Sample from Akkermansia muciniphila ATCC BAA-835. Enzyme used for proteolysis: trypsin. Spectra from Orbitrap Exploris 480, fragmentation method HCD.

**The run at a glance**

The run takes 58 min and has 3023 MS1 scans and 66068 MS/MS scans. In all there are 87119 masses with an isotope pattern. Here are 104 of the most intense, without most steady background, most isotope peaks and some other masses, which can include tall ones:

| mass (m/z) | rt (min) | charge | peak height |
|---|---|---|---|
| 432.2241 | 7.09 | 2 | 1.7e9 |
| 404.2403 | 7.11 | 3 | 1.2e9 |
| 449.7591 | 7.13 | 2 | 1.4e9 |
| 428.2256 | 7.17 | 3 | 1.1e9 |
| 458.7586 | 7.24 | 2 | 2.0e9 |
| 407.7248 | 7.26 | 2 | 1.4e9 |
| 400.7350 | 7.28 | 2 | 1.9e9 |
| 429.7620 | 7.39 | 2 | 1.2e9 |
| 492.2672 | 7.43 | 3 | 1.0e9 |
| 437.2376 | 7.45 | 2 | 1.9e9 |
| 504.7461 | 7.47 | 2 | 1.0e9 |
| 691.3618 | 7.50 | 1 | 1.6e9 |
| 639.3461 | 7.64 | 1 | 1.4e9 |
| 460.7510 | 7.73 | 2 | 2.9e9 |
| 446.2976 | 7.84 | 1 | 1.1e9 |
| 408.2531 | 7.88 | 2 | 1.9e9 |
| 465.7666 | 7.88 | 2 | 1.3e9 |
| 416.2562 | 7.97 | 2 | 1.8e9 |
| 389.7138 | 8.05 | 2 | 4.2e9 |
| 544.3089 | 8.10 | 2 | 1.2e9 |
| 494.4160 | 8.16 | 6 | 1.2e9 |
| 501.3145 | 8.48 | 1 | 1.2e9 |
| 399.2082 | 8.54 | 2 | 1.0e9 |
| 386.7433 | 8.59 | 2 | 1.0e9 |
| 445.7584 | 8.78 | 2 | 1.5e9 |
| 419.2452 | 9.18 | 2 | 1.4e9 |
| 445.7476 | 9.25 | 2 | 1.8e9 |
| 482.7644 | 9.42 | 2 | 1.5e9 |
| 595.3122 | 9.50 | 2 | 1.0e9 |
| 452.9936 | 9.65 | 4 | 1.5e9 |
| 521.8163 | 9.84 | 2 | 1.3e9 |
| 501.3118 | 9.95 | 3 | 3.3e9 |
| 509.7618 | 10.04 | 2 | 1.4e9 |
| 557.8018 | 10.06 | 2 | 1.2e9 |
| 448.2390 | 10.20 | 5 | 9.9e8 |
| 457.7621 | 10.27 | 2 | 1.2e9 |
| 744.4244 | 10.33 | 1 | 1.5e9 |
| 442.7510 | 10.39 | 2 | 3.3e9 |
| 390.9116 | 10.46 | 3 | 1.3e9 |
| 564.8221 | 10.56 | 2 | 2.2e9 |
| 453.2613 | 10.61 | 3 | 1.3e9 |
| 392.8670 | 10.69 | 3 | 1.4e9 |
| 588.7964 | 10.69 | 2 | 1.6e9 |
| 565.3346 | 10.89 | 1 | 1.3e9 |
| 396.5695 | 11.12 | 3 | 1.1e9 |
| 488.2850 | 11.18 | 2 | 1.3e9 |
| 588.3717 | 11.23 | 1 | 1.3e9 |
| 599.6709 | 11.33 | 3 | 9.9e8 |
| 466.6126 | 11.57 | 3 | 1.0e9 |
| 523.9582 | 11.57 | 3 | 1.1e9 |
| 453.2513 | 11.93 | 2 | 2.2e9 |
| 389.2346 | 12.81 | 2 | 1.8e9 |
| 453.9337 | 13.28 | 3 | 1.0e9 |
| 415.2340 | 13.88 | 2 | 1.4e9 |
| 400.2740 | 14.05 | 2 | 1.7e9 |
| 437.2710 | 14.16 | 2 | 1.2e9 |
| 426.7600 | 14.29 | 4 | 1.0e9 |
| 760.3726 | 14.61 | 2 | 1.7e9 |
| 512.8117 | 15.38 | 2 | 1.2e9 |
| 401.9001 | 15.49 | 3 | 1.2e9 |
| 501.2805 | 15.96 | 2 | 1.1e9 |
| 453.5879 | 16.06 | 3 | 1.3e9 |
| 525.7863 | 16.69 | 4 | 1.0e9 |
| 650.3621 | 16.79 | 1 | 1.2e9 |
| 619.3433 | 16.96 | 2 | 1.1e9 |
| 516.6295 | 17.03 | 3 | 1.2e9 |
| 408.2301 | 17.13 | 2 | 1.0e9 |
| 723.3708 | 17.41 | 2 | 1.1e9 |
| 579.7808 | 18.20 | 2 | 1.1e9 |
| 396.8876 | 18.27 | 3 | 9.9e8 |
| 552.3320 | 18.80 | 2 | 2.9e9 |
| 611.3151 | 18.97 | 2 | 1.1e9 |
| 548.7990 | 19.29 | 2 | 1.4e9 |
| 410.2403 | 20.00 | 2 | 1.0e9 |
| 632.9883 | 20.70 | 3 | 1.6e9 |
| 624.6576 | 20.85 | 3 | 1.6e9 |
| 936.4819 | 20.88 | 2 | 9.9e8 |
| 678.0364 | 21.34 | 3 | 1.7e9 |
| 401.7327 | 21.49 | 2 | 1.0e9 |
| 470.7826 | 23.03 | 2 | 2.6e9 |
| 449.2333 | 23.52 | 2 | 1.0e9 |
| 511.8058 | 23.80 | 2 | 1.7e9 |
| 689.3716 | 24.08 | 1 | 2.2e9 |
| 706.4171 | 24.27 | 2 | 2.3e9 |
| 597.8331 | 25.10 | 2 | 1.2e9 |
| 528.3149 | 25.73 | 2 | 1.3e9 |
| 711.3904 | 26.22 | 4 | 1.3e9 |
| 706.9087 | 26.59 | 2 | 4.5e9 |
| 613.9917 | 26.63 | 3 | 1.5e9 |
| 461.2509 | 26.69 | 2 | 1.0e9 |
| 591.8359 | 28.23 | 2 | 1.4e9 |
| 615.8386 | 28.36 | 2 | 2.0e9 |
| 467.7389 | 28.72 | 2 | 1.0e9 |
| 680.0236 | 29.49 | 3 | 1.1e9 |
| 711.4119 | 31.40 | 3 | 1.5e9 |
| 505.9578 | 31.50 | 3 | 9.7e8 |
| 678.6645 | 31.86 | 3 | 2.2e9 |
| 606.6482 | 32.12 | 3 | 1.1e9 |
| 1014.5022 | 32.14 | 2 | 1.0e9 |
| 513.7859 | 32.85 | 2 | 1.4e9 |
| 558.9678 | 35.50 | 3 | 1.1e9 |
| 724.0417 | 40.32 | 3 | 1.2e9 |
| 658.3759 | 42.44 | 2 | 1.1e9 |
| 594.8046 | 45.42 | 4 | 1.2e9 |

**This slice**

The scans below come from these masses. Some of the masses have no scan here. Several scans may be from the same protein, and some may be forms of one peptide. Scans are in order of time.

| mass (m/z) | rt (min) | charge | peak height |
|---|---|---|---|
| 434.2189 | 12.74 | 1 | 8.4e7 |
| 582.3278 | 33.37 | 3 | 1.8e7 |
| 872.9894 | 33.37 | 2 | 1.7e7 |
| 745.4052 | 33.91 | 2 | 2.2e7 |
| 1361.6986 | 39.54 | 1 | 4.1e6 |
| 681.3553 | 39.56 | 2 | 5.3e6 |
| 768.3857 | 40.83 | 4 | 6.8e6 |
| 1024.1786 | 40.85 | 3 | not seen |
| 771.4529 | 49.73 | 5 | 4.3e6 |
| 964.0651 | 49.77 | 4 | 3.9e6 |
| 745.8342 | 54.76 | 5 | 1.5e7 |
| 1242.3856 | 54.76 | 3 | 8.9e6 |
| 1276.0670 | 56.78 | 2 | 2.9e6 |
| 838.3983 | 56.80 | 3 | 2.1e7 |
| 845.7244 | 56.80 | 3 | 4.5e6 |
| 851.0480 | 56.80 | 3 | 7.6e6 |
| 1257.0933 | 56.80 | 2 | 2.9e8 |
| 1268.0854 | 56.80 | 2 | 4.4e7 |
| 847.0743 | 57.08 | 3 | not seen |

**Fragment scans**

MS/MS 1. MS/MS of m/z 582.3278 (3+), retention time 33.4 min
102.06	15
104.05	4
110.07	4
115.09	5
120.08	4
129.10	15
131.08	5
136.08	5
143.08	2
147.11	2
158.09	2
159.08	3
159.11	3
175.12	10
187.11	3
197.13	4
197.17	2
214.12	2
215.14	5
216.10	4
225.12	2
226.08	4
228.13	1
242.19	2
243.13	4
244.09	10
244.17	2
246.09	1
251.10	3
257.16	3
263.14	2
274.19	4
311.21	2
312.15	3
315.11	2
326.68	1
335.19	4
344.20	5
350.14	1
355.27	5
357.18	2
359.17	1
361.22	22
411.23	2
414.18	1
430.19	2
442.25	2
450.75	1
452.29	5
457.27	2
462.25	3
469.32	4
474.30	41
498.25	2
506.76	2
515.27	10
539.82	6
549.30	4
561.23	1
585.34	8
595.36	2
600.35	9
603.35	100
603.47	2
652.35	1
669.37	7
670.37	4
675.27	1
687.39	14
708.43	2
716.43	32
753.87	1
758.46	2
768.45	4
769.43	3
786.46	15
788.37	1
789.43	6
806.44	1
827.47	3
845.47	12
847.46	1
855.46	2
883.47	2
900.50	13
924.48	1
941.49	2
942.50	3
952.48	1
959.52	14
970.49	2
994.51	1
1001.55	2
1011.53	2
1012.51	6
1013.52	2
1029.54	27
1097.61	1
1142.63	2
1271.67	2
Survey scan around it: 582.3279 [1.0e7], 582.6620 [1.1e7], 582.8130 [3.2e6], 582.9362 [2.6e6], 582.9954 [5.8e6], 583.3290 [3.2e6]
Annotation: immonium E 102.06 | immonium M 104.05 | y(1)-NH3 158.09 | int(SV-CO) 159.11 | y(1) 175.12 | int(SV) 187.11 | int(VN) 214.12 | int(EI-CO) 215.14 | int(NE-CO) 216.10 | int(EI-H2O) 225.12 | int(NE-H2O) 226.08 | int(LN) 228.13 | b(2) 242.19 | int(EI) 243.13 | int(NE) 244.09 | int(NM) 246.09 | y(2)-NH3 257.16 | y(2) 274.19 | b(6)-H2O^2+ 335.19 | b(6)^2+ 344.20 | b(3) 355.27 | int(NEI) 357.18 | int(LNM) 359.17 | y(3) 361.22 | int(SVNE) 430.19 | b(8)^2+ 450.75 | b(4)-NH3 452.29 | y(4)-NH3 457.27 | b(4) 469.32 | y(4) 474.30 | b(9)-NH3^2+ 506.76 | b(9)^2+ 515.27 | y(5)-H2O 585.34 | b(5) 600.35 | y(5) 603.35 | b(6)-H2O 669.37 | b(6)-NH3 670.37 | b(6) 687.39 | y(6) 716.43 | a(7) 758.46 | b(7)-H2O 768.45 | b(7)-NH3 769.43 | b(7) 786.46 | y(7) 845.47 | b(8)-NH3 883.47 | b(8) 900.50 | y(8)-NH3 942.50 | y(8) 959.52 | a(9) 1001.55 | b(9)-H2O 1011.53 | b(9)-NH3 1012.51 | b(9) 1029.54 | b(10) 1142.63 | b(11) 1271.67
Possible identities:
  KLLNMSVNEIELSVR (confidence 0.99)

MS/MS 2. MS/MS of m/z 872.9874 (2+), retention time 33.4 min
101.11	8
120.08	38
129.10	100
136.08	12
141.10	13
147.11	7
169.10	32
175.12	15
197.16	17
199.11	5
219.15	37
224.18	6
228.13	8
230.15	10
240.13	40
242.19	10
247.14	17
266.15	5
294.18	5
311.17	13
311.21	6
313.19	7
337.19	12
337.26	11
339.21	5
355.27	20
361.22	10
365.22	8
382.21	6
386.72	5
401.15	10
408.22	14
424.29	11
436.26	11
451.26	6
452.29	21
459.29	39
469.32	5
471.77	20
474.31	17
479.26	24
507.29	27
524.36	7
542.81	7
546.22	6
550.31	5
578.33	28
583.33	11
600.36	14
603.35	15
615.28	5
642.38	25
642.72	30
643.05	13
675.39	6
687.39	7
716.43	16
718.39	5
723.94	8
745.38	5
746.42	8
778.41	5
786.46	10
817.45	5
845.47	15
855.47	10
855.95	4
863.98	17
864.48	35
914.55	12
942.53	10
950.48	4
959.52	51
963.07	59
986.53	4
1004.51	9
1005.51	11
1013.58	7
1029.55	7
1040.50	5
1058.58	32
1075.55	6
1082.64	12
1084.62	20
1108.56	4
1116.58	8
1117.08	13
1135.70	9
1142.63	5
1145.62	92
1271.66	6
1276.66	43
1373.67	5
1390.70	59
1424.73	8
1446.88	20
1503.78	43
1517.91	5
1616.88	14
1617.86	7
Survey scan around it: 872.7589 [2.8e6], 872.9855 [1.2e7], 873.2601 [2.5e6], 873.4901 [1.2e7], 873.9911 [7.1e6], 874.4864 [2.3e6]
Same neutral mass as scan 1, in a different charge state and at about the same time. Shared peaks include that scan's b(11), y(1), y(3), y(4), y(5), y(6), y(7) and y(8).
Annotation: a(1) 101.11 | y(1) 175.12 | b(2)-H2O 224.18 | b(2) 242.19 | b(3)-H2O 337.26 | b(3) 355.27 | y(3) 361.22 | b(4)-NH3 452.29 | b(4) 469.32 | y(4) 474.31 | b(5)-NH3 583.33 | b(5) 600.36 | y(5) 603.35 | b(6) 687.39 | y(6) 716.43 | b(7) 786.46 | y(7) 845.47 | precursor-H2O^2+ 863.98 | precursor-NH3^2+ 864.48 | y(8) 959.52 | b(9) 1029.55 | y(9) 1058.58 | b(10) 1142.63 | y(10) 1145.62 | b(11) 1271.66 | y(11) 1276.66 | y(12)-NH3 1373.67 | y(12) 1390.70 | y(13) 1503.78 | y(14) 1616.88
Possible identities:
  KLLNMSVNEIELSVR (confidence 0.99)
Another precursor seems to contribute: APAAPAVPPVAAAPAAPAAPPAAAAPTIPLRPAGLGGGIK [z=4] - y(1) 147.11 | b(2) 169.10 | b(3) 240.13 | b(4) 311.17 | b(5) 408.22 | b(6) 479.26 | b(7) 578.33 | b(12) 1013.58 | b(13) 1084.62 | y(12) 1135.70 | y(15) 1446.88

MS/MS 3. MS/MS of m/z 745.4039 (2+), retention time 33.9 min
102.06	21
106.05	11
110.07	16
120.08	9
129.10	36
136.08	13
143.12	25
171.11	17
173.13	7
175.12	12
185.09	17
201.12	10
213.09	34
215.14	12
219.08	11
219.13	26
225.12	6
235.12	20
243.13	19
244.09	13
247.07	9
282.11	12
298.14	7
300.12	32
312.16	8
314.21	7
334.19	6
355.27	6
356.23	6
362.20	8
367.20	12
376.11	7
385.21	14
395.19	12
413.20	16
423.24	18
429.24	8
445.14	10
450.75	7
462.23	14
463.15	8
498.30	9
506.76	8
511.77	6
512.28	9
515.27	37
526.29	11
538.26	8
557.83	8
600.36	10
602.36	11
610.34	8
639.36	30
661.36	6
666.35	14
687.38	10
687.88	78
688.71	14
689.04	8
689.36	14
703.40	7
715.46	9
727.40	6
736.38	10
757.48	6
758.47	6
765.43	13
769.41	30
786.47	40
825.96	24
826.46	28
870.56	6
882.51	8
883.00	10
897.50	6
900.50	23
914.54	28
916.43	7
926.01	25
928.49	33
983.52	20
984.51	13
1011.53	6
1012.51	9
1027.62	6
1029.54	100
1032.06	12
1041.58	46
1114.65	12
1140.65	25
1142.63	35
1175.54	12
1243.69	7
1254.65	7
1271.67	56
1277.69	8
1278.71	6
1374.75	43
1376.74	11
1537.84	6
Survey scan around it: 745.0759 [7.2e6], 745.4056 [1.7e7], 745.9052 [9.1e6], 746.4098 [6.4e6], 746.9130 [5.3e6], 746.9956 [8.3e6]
Against scan 2, this peptide measures about 255.17 Da lighter. Recurring here: that scan's b(3), b(5), b(6), b(9), b(10) and b(11). Moved by the same mass: that scan's y(3) to 106.05 (y(1) here), y(4) to 219.13 (y(2) here).
Annotation: immonium E 102.06 | y(1) 106.05 | y(2)-H2O 201.12 | y(2) 219.13 | b(3) 355.27 | b(8)^2+ 450.75 | b(9)-NH3^2+ 506.76 | b(9)^2+ 515.27 | b(5) 600.36 | b(6) 687.38 | b(8) 900.50 | b(9)-H2O 1011.53 | b(9)-NH3 1012.51 | b(9) 1029.54 | b(10) 1142.63 | b(11)-NH3 1254.65 | b(11) 1271.67
Possible identities:
  KLLNMSVNEIELS (confidence 0.99)

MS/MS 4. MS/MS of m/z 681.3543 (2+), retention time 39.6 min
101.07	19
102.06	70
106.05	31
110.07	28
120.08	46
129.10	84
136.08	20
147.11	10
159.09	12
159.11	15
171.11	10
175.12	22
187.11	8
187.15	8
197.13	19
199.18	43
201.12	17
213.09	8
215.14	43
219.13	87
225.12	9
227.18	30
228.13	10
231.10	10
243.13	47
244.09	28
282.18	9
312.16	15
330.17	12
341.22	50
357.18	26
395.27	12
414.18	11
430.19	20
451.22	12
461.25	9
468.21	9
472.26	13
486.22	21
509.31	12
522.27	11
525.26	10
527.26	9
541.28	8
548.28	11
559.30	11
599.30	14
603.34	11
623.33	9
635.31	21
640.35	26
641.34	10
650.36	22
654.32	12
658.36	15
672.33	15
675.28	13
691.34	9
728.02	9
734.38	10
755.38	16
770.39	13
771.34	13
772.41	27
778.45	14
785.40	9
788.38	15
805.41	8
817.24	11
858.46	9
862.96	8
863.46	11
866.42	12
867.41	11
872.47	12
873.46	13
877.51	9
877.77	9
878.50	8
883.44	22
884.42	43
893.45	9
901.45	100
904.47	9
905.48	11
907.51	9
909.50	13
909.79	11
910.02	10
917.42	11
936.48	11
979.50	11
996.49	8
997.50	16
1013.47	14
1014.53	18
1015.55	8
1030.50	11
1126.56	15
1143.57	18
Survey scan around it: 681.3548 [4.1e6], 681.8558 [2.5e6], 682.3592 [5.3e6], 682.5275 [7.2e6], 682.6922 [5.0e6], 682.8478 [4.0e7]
Relative to scan 3, the neutral mass is about 128.10 Da lighter. The peaks in common include scan 3's y(1) and y(2). Moved by the same mass: that scan's b(3) to 227.18 (b(2) here), b(5) to 472.26 (b(4) here), b(6) to 559.30 (b(5) here), b(8) to 772.41 (b(7) here), b(9) to 901.45 (b(8) here).
Annotation: immonium E 102.06 | y(1) 106.05 | a(2) 199.18 | y(2)-H2O 201.12 | y(2) 219.13 | b(2) 227.18 | y(3)-H2O 330.17 | b(3) 341.22 | int(NEI) 357.18 | int(SVNE) 430.19 | b(4) 472.26 | int(NEIE) 486.22 | b(5)-H2O 541.28 | b(5) 559.30 | b(6)-H2O 640.35 | b(6)-NH3 641.34 | b(6) 658.36 | b(7)-NH3 755.38 | b(7) 772.41 | y(7)-H2O 785.40 | b(8)-H2O 883.44 | b(8)-NH3 884.42 | b(8) 901.45 | b(9)-NH3 997.50 | b(9) 1014.53 | b(10)-NH3 1126.56 | b(10) 1143.57
Possible identities:
  LLNMSVNEIELS (confidence 0.99)

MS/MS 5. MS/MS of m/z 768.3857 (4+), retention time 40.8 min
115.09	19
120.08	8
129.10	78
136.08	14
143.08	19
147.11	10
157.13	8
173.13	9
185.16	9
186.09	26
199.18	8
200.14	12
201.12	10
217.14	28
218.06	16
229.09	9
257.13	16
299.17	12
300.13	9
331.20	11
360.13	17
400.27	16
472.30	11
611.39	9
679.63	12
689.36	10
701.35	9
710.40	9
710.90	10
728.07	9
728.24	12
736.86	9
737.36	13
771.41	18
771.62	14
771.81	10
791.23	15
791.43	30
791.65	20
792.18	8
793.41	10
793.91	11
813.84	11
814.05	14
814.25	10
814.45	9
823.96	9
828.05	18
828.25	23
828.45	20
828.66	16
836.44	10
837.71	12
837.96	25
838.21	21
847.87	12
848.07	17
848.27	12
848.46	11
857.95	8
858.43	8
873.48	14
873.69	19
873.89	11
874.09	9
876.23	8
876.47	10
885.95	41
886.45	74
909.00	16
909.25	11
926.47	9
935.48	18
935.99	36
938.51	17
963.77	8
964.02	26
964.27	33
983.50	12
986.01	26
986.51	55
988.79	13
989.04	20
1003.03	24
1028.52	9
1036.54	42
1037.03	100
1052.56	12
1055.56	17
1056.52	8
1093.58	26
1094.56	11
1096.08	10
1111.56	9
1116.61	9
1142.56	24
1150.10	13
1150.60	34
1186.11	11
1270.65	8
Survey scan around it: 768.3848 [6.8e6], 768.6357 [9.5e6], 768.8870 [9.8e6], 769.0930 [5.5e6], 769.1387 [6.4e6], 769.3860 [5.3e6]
Annotation: a(2) 115.09 | immonium Y 136.08 | b(2) 143.08 | b(3) 257.13 | b(4) 360.13 | y(11)^2+ 701.35 | y(5) 710.40 | y(12)^2+ 736.86 | y(12)^2+ isotope 737.36 | y(13)^2+ 793.41 | y(13)^2+ isotope 793.91 | y(15)^2+ 885.95 | y(15)^2+ isotope 886.45 | y(7) 926.47 | y(16)^2+ 935.48 | y(16)^2+ isotope 935.99 | y(17)^2+ 986.01 | y(17)^2+ isotope 986.51 | y(18)^2+ 1036.54 | y(18)^2+ isotope 1037.03 | y(9) 1142.56 | y(20)^2+ 1150.10 | y(20)^2+ isotope 1150.60 | y(10) 1270.65
Possible identities:
  AANCLNNANITTVGQLAMKSESEMLKYR (confidence 0.99)

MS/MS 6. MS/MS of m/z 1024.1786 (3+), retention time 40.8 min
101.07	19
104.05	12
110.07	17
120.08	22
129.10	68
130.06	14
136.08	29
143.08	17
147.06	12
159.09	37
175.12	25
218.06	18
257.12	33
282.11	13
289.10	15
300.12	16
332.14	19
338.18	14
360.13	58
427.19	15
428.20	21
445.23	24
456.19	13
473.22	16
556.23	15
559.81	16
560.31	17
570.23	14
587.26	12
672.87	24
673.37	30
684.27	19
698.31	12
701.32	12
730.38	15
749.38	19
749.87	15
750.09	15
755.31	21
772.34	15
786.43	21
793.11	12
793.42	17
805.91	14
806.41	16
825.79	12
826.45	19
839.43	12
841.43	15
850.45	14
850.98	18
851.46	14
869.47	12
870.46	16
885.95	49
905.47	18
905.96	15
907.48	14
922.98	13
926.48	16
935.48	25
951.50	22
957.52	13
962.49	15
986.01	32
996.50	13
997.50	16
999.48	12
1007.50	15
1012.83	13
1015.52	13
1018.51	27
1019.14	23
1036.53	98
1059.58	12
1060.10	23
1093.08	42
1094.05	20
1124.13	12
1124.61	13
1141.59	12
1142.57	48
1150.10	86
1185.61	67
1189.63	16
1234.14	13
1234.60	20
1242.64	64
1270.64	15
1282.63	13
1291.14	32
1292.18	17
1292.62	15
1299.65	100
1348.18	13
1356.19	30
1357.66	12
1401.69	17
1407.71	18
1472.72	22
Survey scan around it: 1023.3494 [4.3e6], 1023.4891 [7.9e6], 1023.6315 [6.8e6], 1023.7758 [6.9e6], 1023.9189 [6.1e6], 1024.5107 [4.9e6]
The same neutral mass as scan 5, at another charge and at about the same time. Shared peaks include scan 5's y(7), y(9), y(10), y(15)^2+, y(16)^2+, y(17)^2+, y(18)^2+ and y(20)^2+.
Annotation: immonium Q 101.07 | immonium M 104.05 | immonium Y 136.08 | b(2) 143.08 | y(1) 175.12 | int(NC) 218.06 | b(3) 257.12 | int(ANC) 289.10 | a(4) 332.14 | y(2) 338.18 | b(4) 360.13 | b(5)-NH3 456.19 | b(5) 473.22 | b(6)-NH3 570.23 | b(6) 587.26 | b(7)-NH3 684.27 | b(7) 701.32 | b(8)-NH3 755.31 | b(8) 772.34 | y(6) 839.43 | y(15)^2+ 885.95 | y(7) 926.48 | y(16)^2+ 935.48 | y(17)^2+ 986.01 | b(10) 999.48 | precursor-NH3^3+ 1018.51 | y(18)^2+ 1036.53 | y(19)^2+ 1093.08 | y(20)-NH3^2+ 1141.59 | y(9) 1142.57 | y(20)^2+ 1150.10 | y(21)^2+ 1185.61 | y(22)-NH3^2+ 1234.14 | y(22)^2+ 1242.64 | y(10) 1270.64 | b(13)-H2O 1282.63 | y(23)-NH3^2+ 1291.14 | y(23)^2+ 1299.65 | y(24)^2+ 1356.19 | b(14) 1357.66 | y(11) 1401.69 | y(25)^2+ 1407.71 | y(12) 1472.72
Possible identities:
  AANCLNNANITTVGQLAMKSESEMLKYR (confidence 0.99)

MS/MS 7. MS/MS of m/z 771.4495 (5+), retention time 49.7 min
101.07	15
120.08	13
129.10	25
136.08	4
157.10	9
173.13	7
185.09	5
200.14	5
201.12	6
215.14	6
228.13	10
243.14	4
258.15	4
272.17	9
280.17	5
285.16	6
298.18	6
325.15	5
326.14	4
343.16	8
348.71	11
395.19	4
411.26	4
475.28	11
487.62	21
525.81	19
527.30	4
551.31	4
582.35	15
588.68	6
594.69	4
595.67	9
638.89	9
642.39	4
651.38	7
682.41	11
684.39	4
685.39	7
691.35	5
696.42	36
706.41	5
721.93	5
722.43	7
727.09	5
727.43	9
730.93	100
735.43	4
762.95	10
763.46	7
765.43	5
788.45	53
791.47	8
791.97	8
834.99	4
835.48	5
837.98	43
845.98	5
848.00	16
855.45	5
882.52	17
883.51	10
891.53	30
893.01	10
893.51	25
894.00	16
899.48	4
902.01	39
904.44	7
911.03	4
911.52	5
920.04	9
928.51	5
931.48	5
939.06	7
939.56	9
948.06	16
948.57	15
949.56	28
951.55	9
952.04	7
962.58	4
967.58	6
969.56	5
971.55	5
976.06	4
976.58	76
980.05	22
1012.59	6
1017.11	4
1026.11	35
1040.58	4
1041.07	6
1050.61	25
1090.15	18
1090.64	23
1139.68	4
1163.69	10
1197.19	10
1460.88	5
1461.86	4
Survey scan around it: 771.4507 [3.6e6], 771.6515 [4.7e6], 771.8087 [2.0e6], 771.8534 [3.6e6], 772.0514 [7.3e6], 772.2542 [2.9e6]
Annotation: immonium Q 101.07 | int(GV-CO) 129.10 | int(GV) 157.10 | int(SL-CO) 173.13 | int(PS) 185.09 | int(AK) 200.14 | int(SL) 201.12 | int(LT) 215.14 | int(LN) 228.13 | int(EI) 243.14 | int(GLS) 258.15 | y(2) 272.17 | int(PSL-H2O) 280.17 | int(GVQ) 285.16 | int(PSL) 298.18 | int(QVD) 343.16 | y(6)^2+ 348.71 | int(PSLL) 411.26 | y(9)^2+ 475.28 | y(14)^3+ 487.62 | y(10)^2+ 525.81 | y(11)^2+ 582.35 | b(16)^3+ 594.69 | y(12)^2+ 638.89 | b(18)^3+ 651.38 | y(13)^2+ 682.41 | b(6) 685.39 | y(6) 696.42 | b(12)^2+ 706.41 | y(14)-H2O^2+ 721.93 | y(14)-NH3^2+ 722.43 | b(20)^3+ 727.09 | b(20)^3+ isotope 727.43 | y(14)^2+ 730.93 | b(13)^2+ 762.95 | y(15)^2+ 788.45 | b(14)^2+ 791.47 | b(14)^2+ isotope 791.97 | y(16)^2+ 837.98 | b(15)^2+ 848.00 | b(16)-H2O^2+ 882.52 | b(16)^2+ 891.53 | y(17)-H2O^2+ 893.01 | y(17)^2+ 902.01 | b(8) 928.51 | b(17)-H2O^2+ 939.06 | b(17)-NH3^2+ 939.56 | b(17)^2+ 948.06 | y(9) 949.56 | y(18)^2+ 951.55 | b(18)-H2O^2+ 967.58 | y(19)-NH3^2+ 971.55 | b(18)^2+ 976.58 | y(19)^2+ 980.05 | b(19)-H2O^2+ 1017.11 | b(19)^2+ 1026.11 | y(10) 1050.61 | b(20)^2+ 1090.15 | b(21)^2+ 1139.68 | y(11) 1163.69 | b(22)^2+ 1197.19 | y(14) 1460.88
Possible identities:
  KSLNEIKDKLLELGLSLGVQVDPSLLTGPVPQAKPR (confidence 0.99)

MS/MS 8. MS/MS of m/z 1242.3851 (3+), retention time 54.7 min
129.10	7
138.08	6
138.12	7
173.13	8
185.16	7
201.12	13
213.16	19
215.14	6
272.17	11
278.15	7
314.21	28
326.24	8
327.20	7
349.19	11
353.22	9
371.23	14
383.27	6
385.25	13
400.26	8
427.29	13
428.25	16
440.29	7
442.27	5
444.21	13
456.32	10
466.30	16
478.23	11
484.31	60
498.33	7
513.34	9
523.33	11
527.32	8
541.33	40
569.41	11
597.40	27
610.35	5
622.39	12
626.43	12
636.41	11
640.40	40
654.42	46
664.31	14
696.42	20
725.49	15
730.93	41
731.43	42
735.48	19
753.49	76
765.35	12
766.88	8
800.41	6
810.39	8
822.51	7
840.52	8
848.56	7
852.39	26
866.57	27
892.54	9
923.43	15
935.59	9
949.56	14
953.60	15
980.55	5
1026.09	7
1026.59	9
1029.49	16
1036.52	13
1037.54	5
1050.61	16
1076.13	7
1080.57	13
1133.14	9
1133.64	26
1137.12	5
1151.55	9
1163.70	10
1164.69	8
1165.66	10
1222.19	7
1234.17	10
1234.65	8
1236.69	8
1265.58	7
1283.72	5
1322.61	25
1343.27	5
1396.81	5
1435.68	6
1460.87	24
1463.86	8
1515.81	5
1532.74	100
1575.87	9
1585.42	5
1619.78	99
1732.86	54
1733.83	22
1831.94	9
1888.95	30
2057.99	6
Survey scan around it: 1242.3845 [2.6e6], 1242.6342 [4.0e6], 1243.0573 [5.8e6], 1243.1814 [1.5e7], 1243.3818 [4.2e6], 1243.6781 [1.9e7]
Relative to scan 7, the neutral mass is about 128.08 Da lighter. Shared peaks include scan 7's y(2), y(6), y(9), y(10), y(11), y(14) and y(14)^2+. Moved by the same mass, divided by the ion's charge: scan 7's b(20)^2+ to 1026.09 (b(19)^2+ here), b(22)^2+ to 1133.14 (b(21)^2+ here).
Annotation: a(2) 173.13 | b(2) 201.12 | y(2) 272.17 | b(4) 444.21 | y(6) 696.42 | y(14)^2+ 730.93 | y(14)^2+ isotope 731.43 | b(7) 800.41 | y(8) 892.54 | y(9) 949.56 | b(19)^2+ 1026.09 | b(19)^2+ isotope 1026.59 | y(10) 1050.61 | b(21)^2+ 1133.14 | y(11) 1163.70 | precursor-NH3^3+ 1236.69 | b(11) 1283.72 | b(12) 1396.81 | y(14) 1460.87 | y(15) 1575.87
Possible identities:
  SLNEIKDKLLELGLSLGVQVDPSLLTGPVPQAKPR (confidence 0.90)
Another precursor seems to contribute: IVITGIGVISPLGNDLASTWEAMK [z=2] - b(2) 213.16 | y(2) 278.15 | b(3) 326.24 | y(3) 349.19 | b(4) 427.29 | y(4) 478.23 | b(5) 484.31 | b(6) 597.40 | b(7) 654.42 | y(5) 664.31 | b(8) 753.49 | y(7) 852.39 | b(9) 866.57 | y(8) 923.43 | b(10) 953.60 | y(9) 1036.52 | y(10) 1151.55 | y(11) 1265.58 | y(12) 1322.61 | y(13) 1435.68 | y(14) 1532.74 | y(15) 1619.78 | y(16) 1732.86 | y(17) 1831.94 | y(18) 1888.95

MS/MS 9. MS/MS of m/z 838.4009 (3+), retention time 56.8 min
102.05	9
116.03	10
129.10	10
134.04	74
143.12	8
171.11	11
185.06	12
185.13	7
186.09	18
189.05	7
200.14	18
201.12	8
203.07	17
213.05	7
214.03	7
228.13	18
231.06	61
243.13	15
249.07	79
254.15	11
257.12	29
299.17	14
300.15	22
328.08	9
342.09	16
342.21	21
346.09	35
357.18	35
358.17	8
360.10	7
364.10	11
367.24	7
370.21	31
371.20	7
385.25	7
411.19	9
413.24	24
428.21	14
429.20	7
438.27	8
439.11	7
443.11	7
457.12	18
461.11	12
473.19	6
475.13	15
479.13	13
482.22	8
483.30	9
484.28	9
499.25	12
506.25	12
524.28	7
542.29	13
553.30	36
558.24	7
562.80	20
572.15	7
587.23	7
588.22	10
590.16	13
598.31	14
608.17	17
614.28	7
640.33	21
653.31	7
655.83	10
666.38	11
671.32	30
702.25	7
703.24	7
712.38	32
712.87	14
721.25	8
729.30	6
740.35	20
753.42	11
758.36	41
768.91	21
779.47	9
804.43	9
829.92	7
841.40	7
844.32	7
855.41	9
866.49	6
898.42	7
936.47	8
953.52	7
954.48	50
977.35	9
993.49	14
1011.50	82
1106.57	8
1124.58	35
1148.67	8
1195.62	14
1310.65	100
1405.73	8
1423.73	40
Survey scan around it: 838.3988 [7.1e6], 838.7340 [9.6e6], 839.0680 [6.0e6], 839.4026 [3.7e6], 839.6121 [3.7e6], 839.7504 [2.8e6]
Annotation: immonium E 102.05 | y(1)-H2O 116.03 | y(1) 134.04 | a(2) 143.12 | b(2) 171.11 | int(LA) 185.13 | int(AN) 186.09 | int(NI-CO) 200.14 | int(NI) 228.13 | y(2)-H2O 231.06 | int(LE) 243.13 | y(2) 249.07 | int(PVG) 254.15 | int(AAN) 257.12 | int(ANI) 299.17 | int(GLE) 300.15 | int(EDD-H2O) 342.09 | y(3)-H2O 346.09 | int(NIE) 357.18 | int(EDD) 360.10 | y(3) 364.10 | int(PVGL) 367.24 | int(IAAN) 370.21 | a(4) 385.25 | b(4) 413.24 | int(ANIE) 428.21 | int(GLEE) 429.20 | int(PVGLA) 438.27 | y(4)-H2O 461.11 | int(IEDD) 473.19 | int(EDDD) 475.13 | y(4) 479.13 | b(5)-H2O 524.28 | b(5) 542.29 | int(PVGLAD) 553.30 | y(5)-H2O 590.16 | y(5) 608.17 | b(6)-H2O 653.31 | b(6) 671.32 | y(6)-H2O 703.24 | y(6) 721.25 | b(7)-H2O 740.35 | b(7) 758.36 | b(8) 855.41 | b(9)-H2O 936.47 | b(9) 954.48 | b(10)-H2O 993.49 | b(10) 1011.50 | b(11)-H2O 1106.57 | b(11) 1124.58 | b(12) 1195.62 | b(13) 1310.65 | b(14)-H2O 1405.73 | b(14) 1423.73
Possible identities:
  LGLEEESPVGLADLIAANIEDDDD (confidence 0.99)

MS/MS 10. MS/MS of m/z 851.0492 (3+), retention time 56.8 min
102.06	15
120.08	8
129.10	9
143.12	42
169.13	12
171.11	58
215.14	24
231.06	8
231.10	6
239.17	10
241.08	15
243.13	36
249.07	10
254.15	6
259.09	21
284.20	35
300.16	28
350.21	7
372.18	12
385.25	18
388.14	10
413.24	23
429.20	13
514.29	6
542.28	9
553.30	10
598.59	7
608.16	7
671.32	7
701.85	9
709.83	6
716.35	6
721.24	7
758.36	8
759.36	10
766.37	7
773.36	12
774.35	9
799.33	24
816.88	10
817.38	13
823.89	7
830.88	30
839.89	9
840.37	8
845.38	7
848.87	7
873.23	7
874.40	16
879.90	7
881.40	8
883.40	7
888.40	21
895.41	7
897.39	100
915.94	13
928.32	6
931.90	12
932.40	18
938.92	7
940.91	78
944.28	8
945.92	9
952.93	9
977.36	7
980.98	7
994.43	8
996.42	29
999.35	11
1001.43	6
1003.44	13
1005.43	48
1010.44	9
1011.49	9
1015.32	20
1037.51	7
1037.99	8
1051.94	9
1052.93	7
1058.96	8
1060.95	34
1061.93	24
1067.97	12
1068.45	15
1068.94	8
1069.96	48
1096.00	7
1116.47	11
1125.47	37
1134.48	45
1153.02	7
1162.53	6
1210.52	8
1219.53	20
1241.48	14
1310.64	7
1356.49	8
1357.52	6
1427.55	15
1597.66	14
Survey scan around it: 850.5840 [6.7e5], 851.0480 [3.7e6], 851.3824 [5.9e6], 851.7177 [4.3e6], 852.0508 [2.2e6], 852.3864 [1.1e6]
Annotation: none made
Possible identities: unknown

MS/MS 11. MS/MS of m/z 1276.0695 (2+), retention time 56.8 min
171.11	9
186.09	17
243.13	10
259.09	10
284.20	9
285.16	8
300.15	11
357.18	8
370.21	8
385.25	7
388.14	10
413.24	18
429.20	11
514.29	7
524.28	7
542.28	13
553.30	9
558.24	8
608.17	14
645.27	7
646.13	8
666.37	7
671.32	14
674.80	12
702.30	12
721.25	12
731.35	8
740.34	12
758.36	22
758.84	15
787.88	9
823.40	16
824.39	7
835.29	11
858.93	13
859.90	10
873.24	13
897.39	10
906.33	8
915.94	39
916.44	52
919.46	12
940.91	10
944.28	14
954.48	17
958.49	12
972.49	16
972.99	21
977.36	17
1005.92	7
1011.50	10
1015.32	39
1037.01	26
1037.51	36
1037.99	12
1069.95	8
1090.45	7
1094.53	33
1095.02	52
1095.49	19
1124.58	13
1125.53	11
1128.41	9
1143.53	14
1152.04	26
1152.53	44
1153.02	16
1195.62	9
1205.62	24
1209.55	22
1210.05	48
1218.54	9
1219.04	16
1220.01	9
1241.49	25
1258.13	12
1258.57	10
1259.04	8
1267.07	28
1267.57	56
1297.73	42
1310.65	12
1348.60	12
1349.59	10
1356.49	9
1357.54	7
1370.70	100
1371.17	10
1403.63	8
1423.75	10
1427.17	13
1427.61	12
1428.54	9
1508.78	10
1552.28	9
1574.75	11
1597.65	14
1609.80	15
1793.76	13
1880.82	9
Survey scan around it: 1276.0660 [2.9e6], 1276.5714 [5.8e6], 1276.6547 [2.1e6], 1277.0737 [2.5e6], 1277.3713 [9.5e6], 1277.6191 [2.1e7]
Annotation: none made
Possible identities: no peptide assigned

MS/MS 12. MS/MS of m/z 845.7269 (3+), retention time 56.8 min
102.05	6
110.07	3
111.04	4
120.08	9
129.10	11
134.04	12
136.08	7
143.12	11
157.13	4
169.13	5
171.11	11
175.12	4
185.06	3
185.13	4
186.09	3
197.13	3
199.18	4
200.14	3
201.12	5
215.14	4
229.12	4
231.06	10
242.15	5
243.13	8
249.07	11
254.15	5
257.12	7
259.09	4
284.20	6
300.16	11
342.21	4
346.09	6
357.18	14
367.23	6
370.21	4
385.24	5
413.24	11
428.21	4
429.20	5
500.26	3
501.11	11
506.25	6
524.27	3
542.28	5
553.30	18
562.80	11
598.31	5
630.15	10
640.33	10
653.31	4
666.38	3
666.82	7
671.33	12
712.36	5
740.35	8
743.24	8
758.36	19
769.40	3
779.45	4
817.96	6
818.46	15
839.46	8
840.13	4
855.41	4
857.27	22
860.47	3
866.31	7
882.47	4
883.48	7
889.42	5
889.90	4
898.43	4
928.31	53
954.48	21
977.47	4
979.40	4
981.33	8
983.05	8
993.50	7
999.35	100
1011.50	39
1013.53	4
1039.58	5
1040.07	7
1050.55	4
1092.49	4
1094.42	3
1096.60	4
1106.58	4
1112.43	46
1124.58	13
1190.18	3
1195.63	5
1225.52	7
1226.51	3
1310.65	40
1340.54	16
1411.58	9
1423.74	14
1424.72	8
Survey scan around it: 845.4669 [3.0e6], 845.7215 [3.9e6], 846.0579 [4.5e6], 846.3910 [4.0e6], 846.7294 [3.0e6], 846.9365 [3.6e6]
Relative to scan 9, the neutral mass is about 21.98 Da heavier. Shared peaks include that scan's b(9), b(10), b(11), b(12), b(13), b(14), y(1) and y(2). Shifted by that mass: that scan's y(4) to 501.11, y(5) to 630.15, y(6) to 743.24.
Annotation: immonium E 102.05 | y(1) 134.04 | a(2) 143.12 | int(LA-CO) 157.13 | int(PV-CO) 169.13 | b(2) 171.11 | int(LA) 185.13 | int(AN) 186.09 | int(PV) 197.13 | int(DL-CO) 201.12 | int(LE-CO) 215.14 | int(DL) 229.12 | y(2)-H2O 231.06 | int(GLA) 242.15 | int(LE) 243.13 | y(2) 249.07 | int(PVG) 254.15 | int(AAN) 257.12 | int(EE) 259.09 | b(3) 284.20 | int(GLE) 300.16 | y(3)-H2O 346.09 | int(NIE) 357.18 | int(PVGL) 367.23 | int(IAAN) 370.21 | a(4) 385.24 | b(4) 413.24 | int(ANIE) 428.21 | int(GLEE) 429.20 | y(4) 501.11 | b(5)-H2O 524.27 | b(5) 542.28 | int(PVGLAD) 553.30 | y(5) 630.15 | b(6)-H2O 653.31 | b(6) 671.33 | b(7)-H2O 740.35 | y(6) 743.24 | b(7) 758.36 | b(8) 855.41 | y(7) 857.27 | y(8) 928.31 | b(9) 954.48 | y(9)-H2O 981.33 | y(9) 999.35 | b(10) 1011.50 | y(10)-H2O 1094.42 | b(11)-H2O 1106.58 | y(10) 1112.43 | b(11) 1124.58 | b(12) 1195.63 | y(11) 1225.52 | b(13) 1310.65 | y(12) 1340.54 | y(13) 1411.58 | b(14) 1423.74
Possible identities:
  LGLEEESPVGLADLIAANIEDDDD with a sodium ion in place of a proton (+21.982 Da) (unlocalised) (confidence 0.90)

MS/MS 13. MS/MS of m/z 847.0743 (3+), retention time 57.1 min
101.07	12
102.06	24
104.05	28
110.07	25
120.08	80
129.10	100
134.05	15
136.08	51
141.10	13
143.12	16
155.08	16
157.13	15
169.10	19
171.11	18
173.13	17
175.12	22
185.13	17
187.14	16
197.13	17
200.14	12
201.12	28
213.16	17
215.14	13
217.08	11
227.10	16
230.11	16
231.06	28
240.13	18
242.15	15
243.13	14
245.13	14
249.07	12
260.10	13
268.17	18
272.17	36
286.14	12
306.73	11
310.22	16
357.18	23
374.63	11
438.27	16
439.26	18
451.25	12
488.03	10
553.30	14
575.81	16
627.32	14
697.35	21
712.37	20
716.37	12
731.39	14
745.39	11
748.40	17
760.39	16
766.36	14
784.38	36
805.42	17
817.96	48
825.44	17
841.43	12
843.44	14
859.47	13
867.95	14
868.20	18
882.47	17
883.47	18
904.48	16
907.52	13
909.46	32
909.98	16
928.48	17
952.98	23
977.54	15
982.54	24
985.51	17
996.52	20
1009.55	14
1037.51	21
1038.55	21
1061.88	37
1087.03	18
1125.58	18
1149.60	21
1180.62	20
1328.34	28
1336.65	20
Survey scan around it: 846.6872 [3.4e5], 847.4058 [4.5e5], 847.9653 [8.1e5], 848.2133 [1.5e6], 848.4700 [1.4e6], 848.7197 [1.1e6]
Annotation: immonium E 102.06 | y(1) 134.05 | b(2) 197.13 | y(2)-H2O 231.06 | y(2) 249.07 | b(3) 310.22 | b(4) 439.26 | b(6) 697.35 | b(7)-H2O 766.36 | b(7) 784.38 | b(10) 1037.51 | b(13) 1336.65
Possible identities:
  (+26)-LGLEEESPVGLADLIAANIEDDDD (confidence 0.40)
  another sequence or form (confidence 0.60)

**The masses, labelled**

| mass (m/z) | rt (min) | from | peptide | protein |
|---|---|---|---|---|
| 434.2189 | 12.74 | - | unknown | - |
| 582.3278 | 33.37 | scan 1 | KLLNMSVNEIELSVR | rpoA |
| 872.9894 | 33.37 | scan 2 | KLLNMSVNEIELSVR | rpoA |
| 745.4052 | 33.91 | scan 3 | KLLNMSVNEIELS | rpoA |
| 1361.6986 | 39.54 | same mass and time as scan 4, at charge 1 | LLNMSVNEIELS | rpoA |
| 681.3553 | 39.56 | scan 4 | LLNMSVNEIELS | rpoA |
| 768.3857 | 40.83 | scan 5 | AANCLNNANITTVGQLAMKSESEMLKYR | rpoA |
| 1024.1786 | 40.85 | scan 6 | AANCLNNANITTVGQLAMKSESEMLKYR | rpoA |
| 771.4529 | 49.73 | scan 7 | KSLNEIKDKLLELGLSLGVQVDPSLLTGPVPQAKPR | rpoA |
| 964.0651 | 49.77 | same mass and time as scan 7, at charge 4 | KSLNEIKDKLLELGLSLGVQVDPSLLTGPVPQAKPR | rpoA |
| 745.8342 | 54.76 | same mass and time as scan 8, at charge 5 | SLNEIKDKLLELGLSLGVQVDPSLLTGPVPQAKPR | rpoA |
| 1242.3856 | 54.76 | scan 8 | SLNEIKDKLLELGLSLGVQVDPSLLTGPVPQAKPR | rpoA |
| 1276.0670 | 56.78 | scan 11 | unknown | - |
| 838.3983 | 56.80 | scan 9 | LGLEEESPVGLADLIAANIEDDDD | rpoA |
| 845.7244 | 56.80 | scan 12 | LGLEEESPVGLADLIAANIEDDDD with a sodium ion in place of a proton (+21.982 Da) (unlocalised) | rpoA |
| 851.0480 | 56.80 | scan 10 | unknown | - |
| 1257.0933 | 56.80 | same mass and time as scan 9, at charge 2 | LGLEEESPVGLADLIAANIEDDDD | rpoA |
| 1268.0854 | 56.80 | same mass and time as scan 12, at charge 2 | LGLEEESPVGLADLIAANIEDDDD and a sodium ion in place of a proton (+21.982 Da), position not fixed by the fragments | rpoA |
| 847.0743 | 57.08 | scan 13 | (+26)-LGLEEESPVGLADLIAANIEDDDD (only a guess) | rpoA, if the peptide is right |

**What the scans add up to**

- Scans 1, 2, 3, 4, 5, 6, 7, 8, 9 and 12: 7 peptides of DNA-directed RNA polymerase subunit alpha (rpoA, B2UL53). These scans cover residues 268-310 and 315-374 of its 374 residues. Scan 13 may belong here too.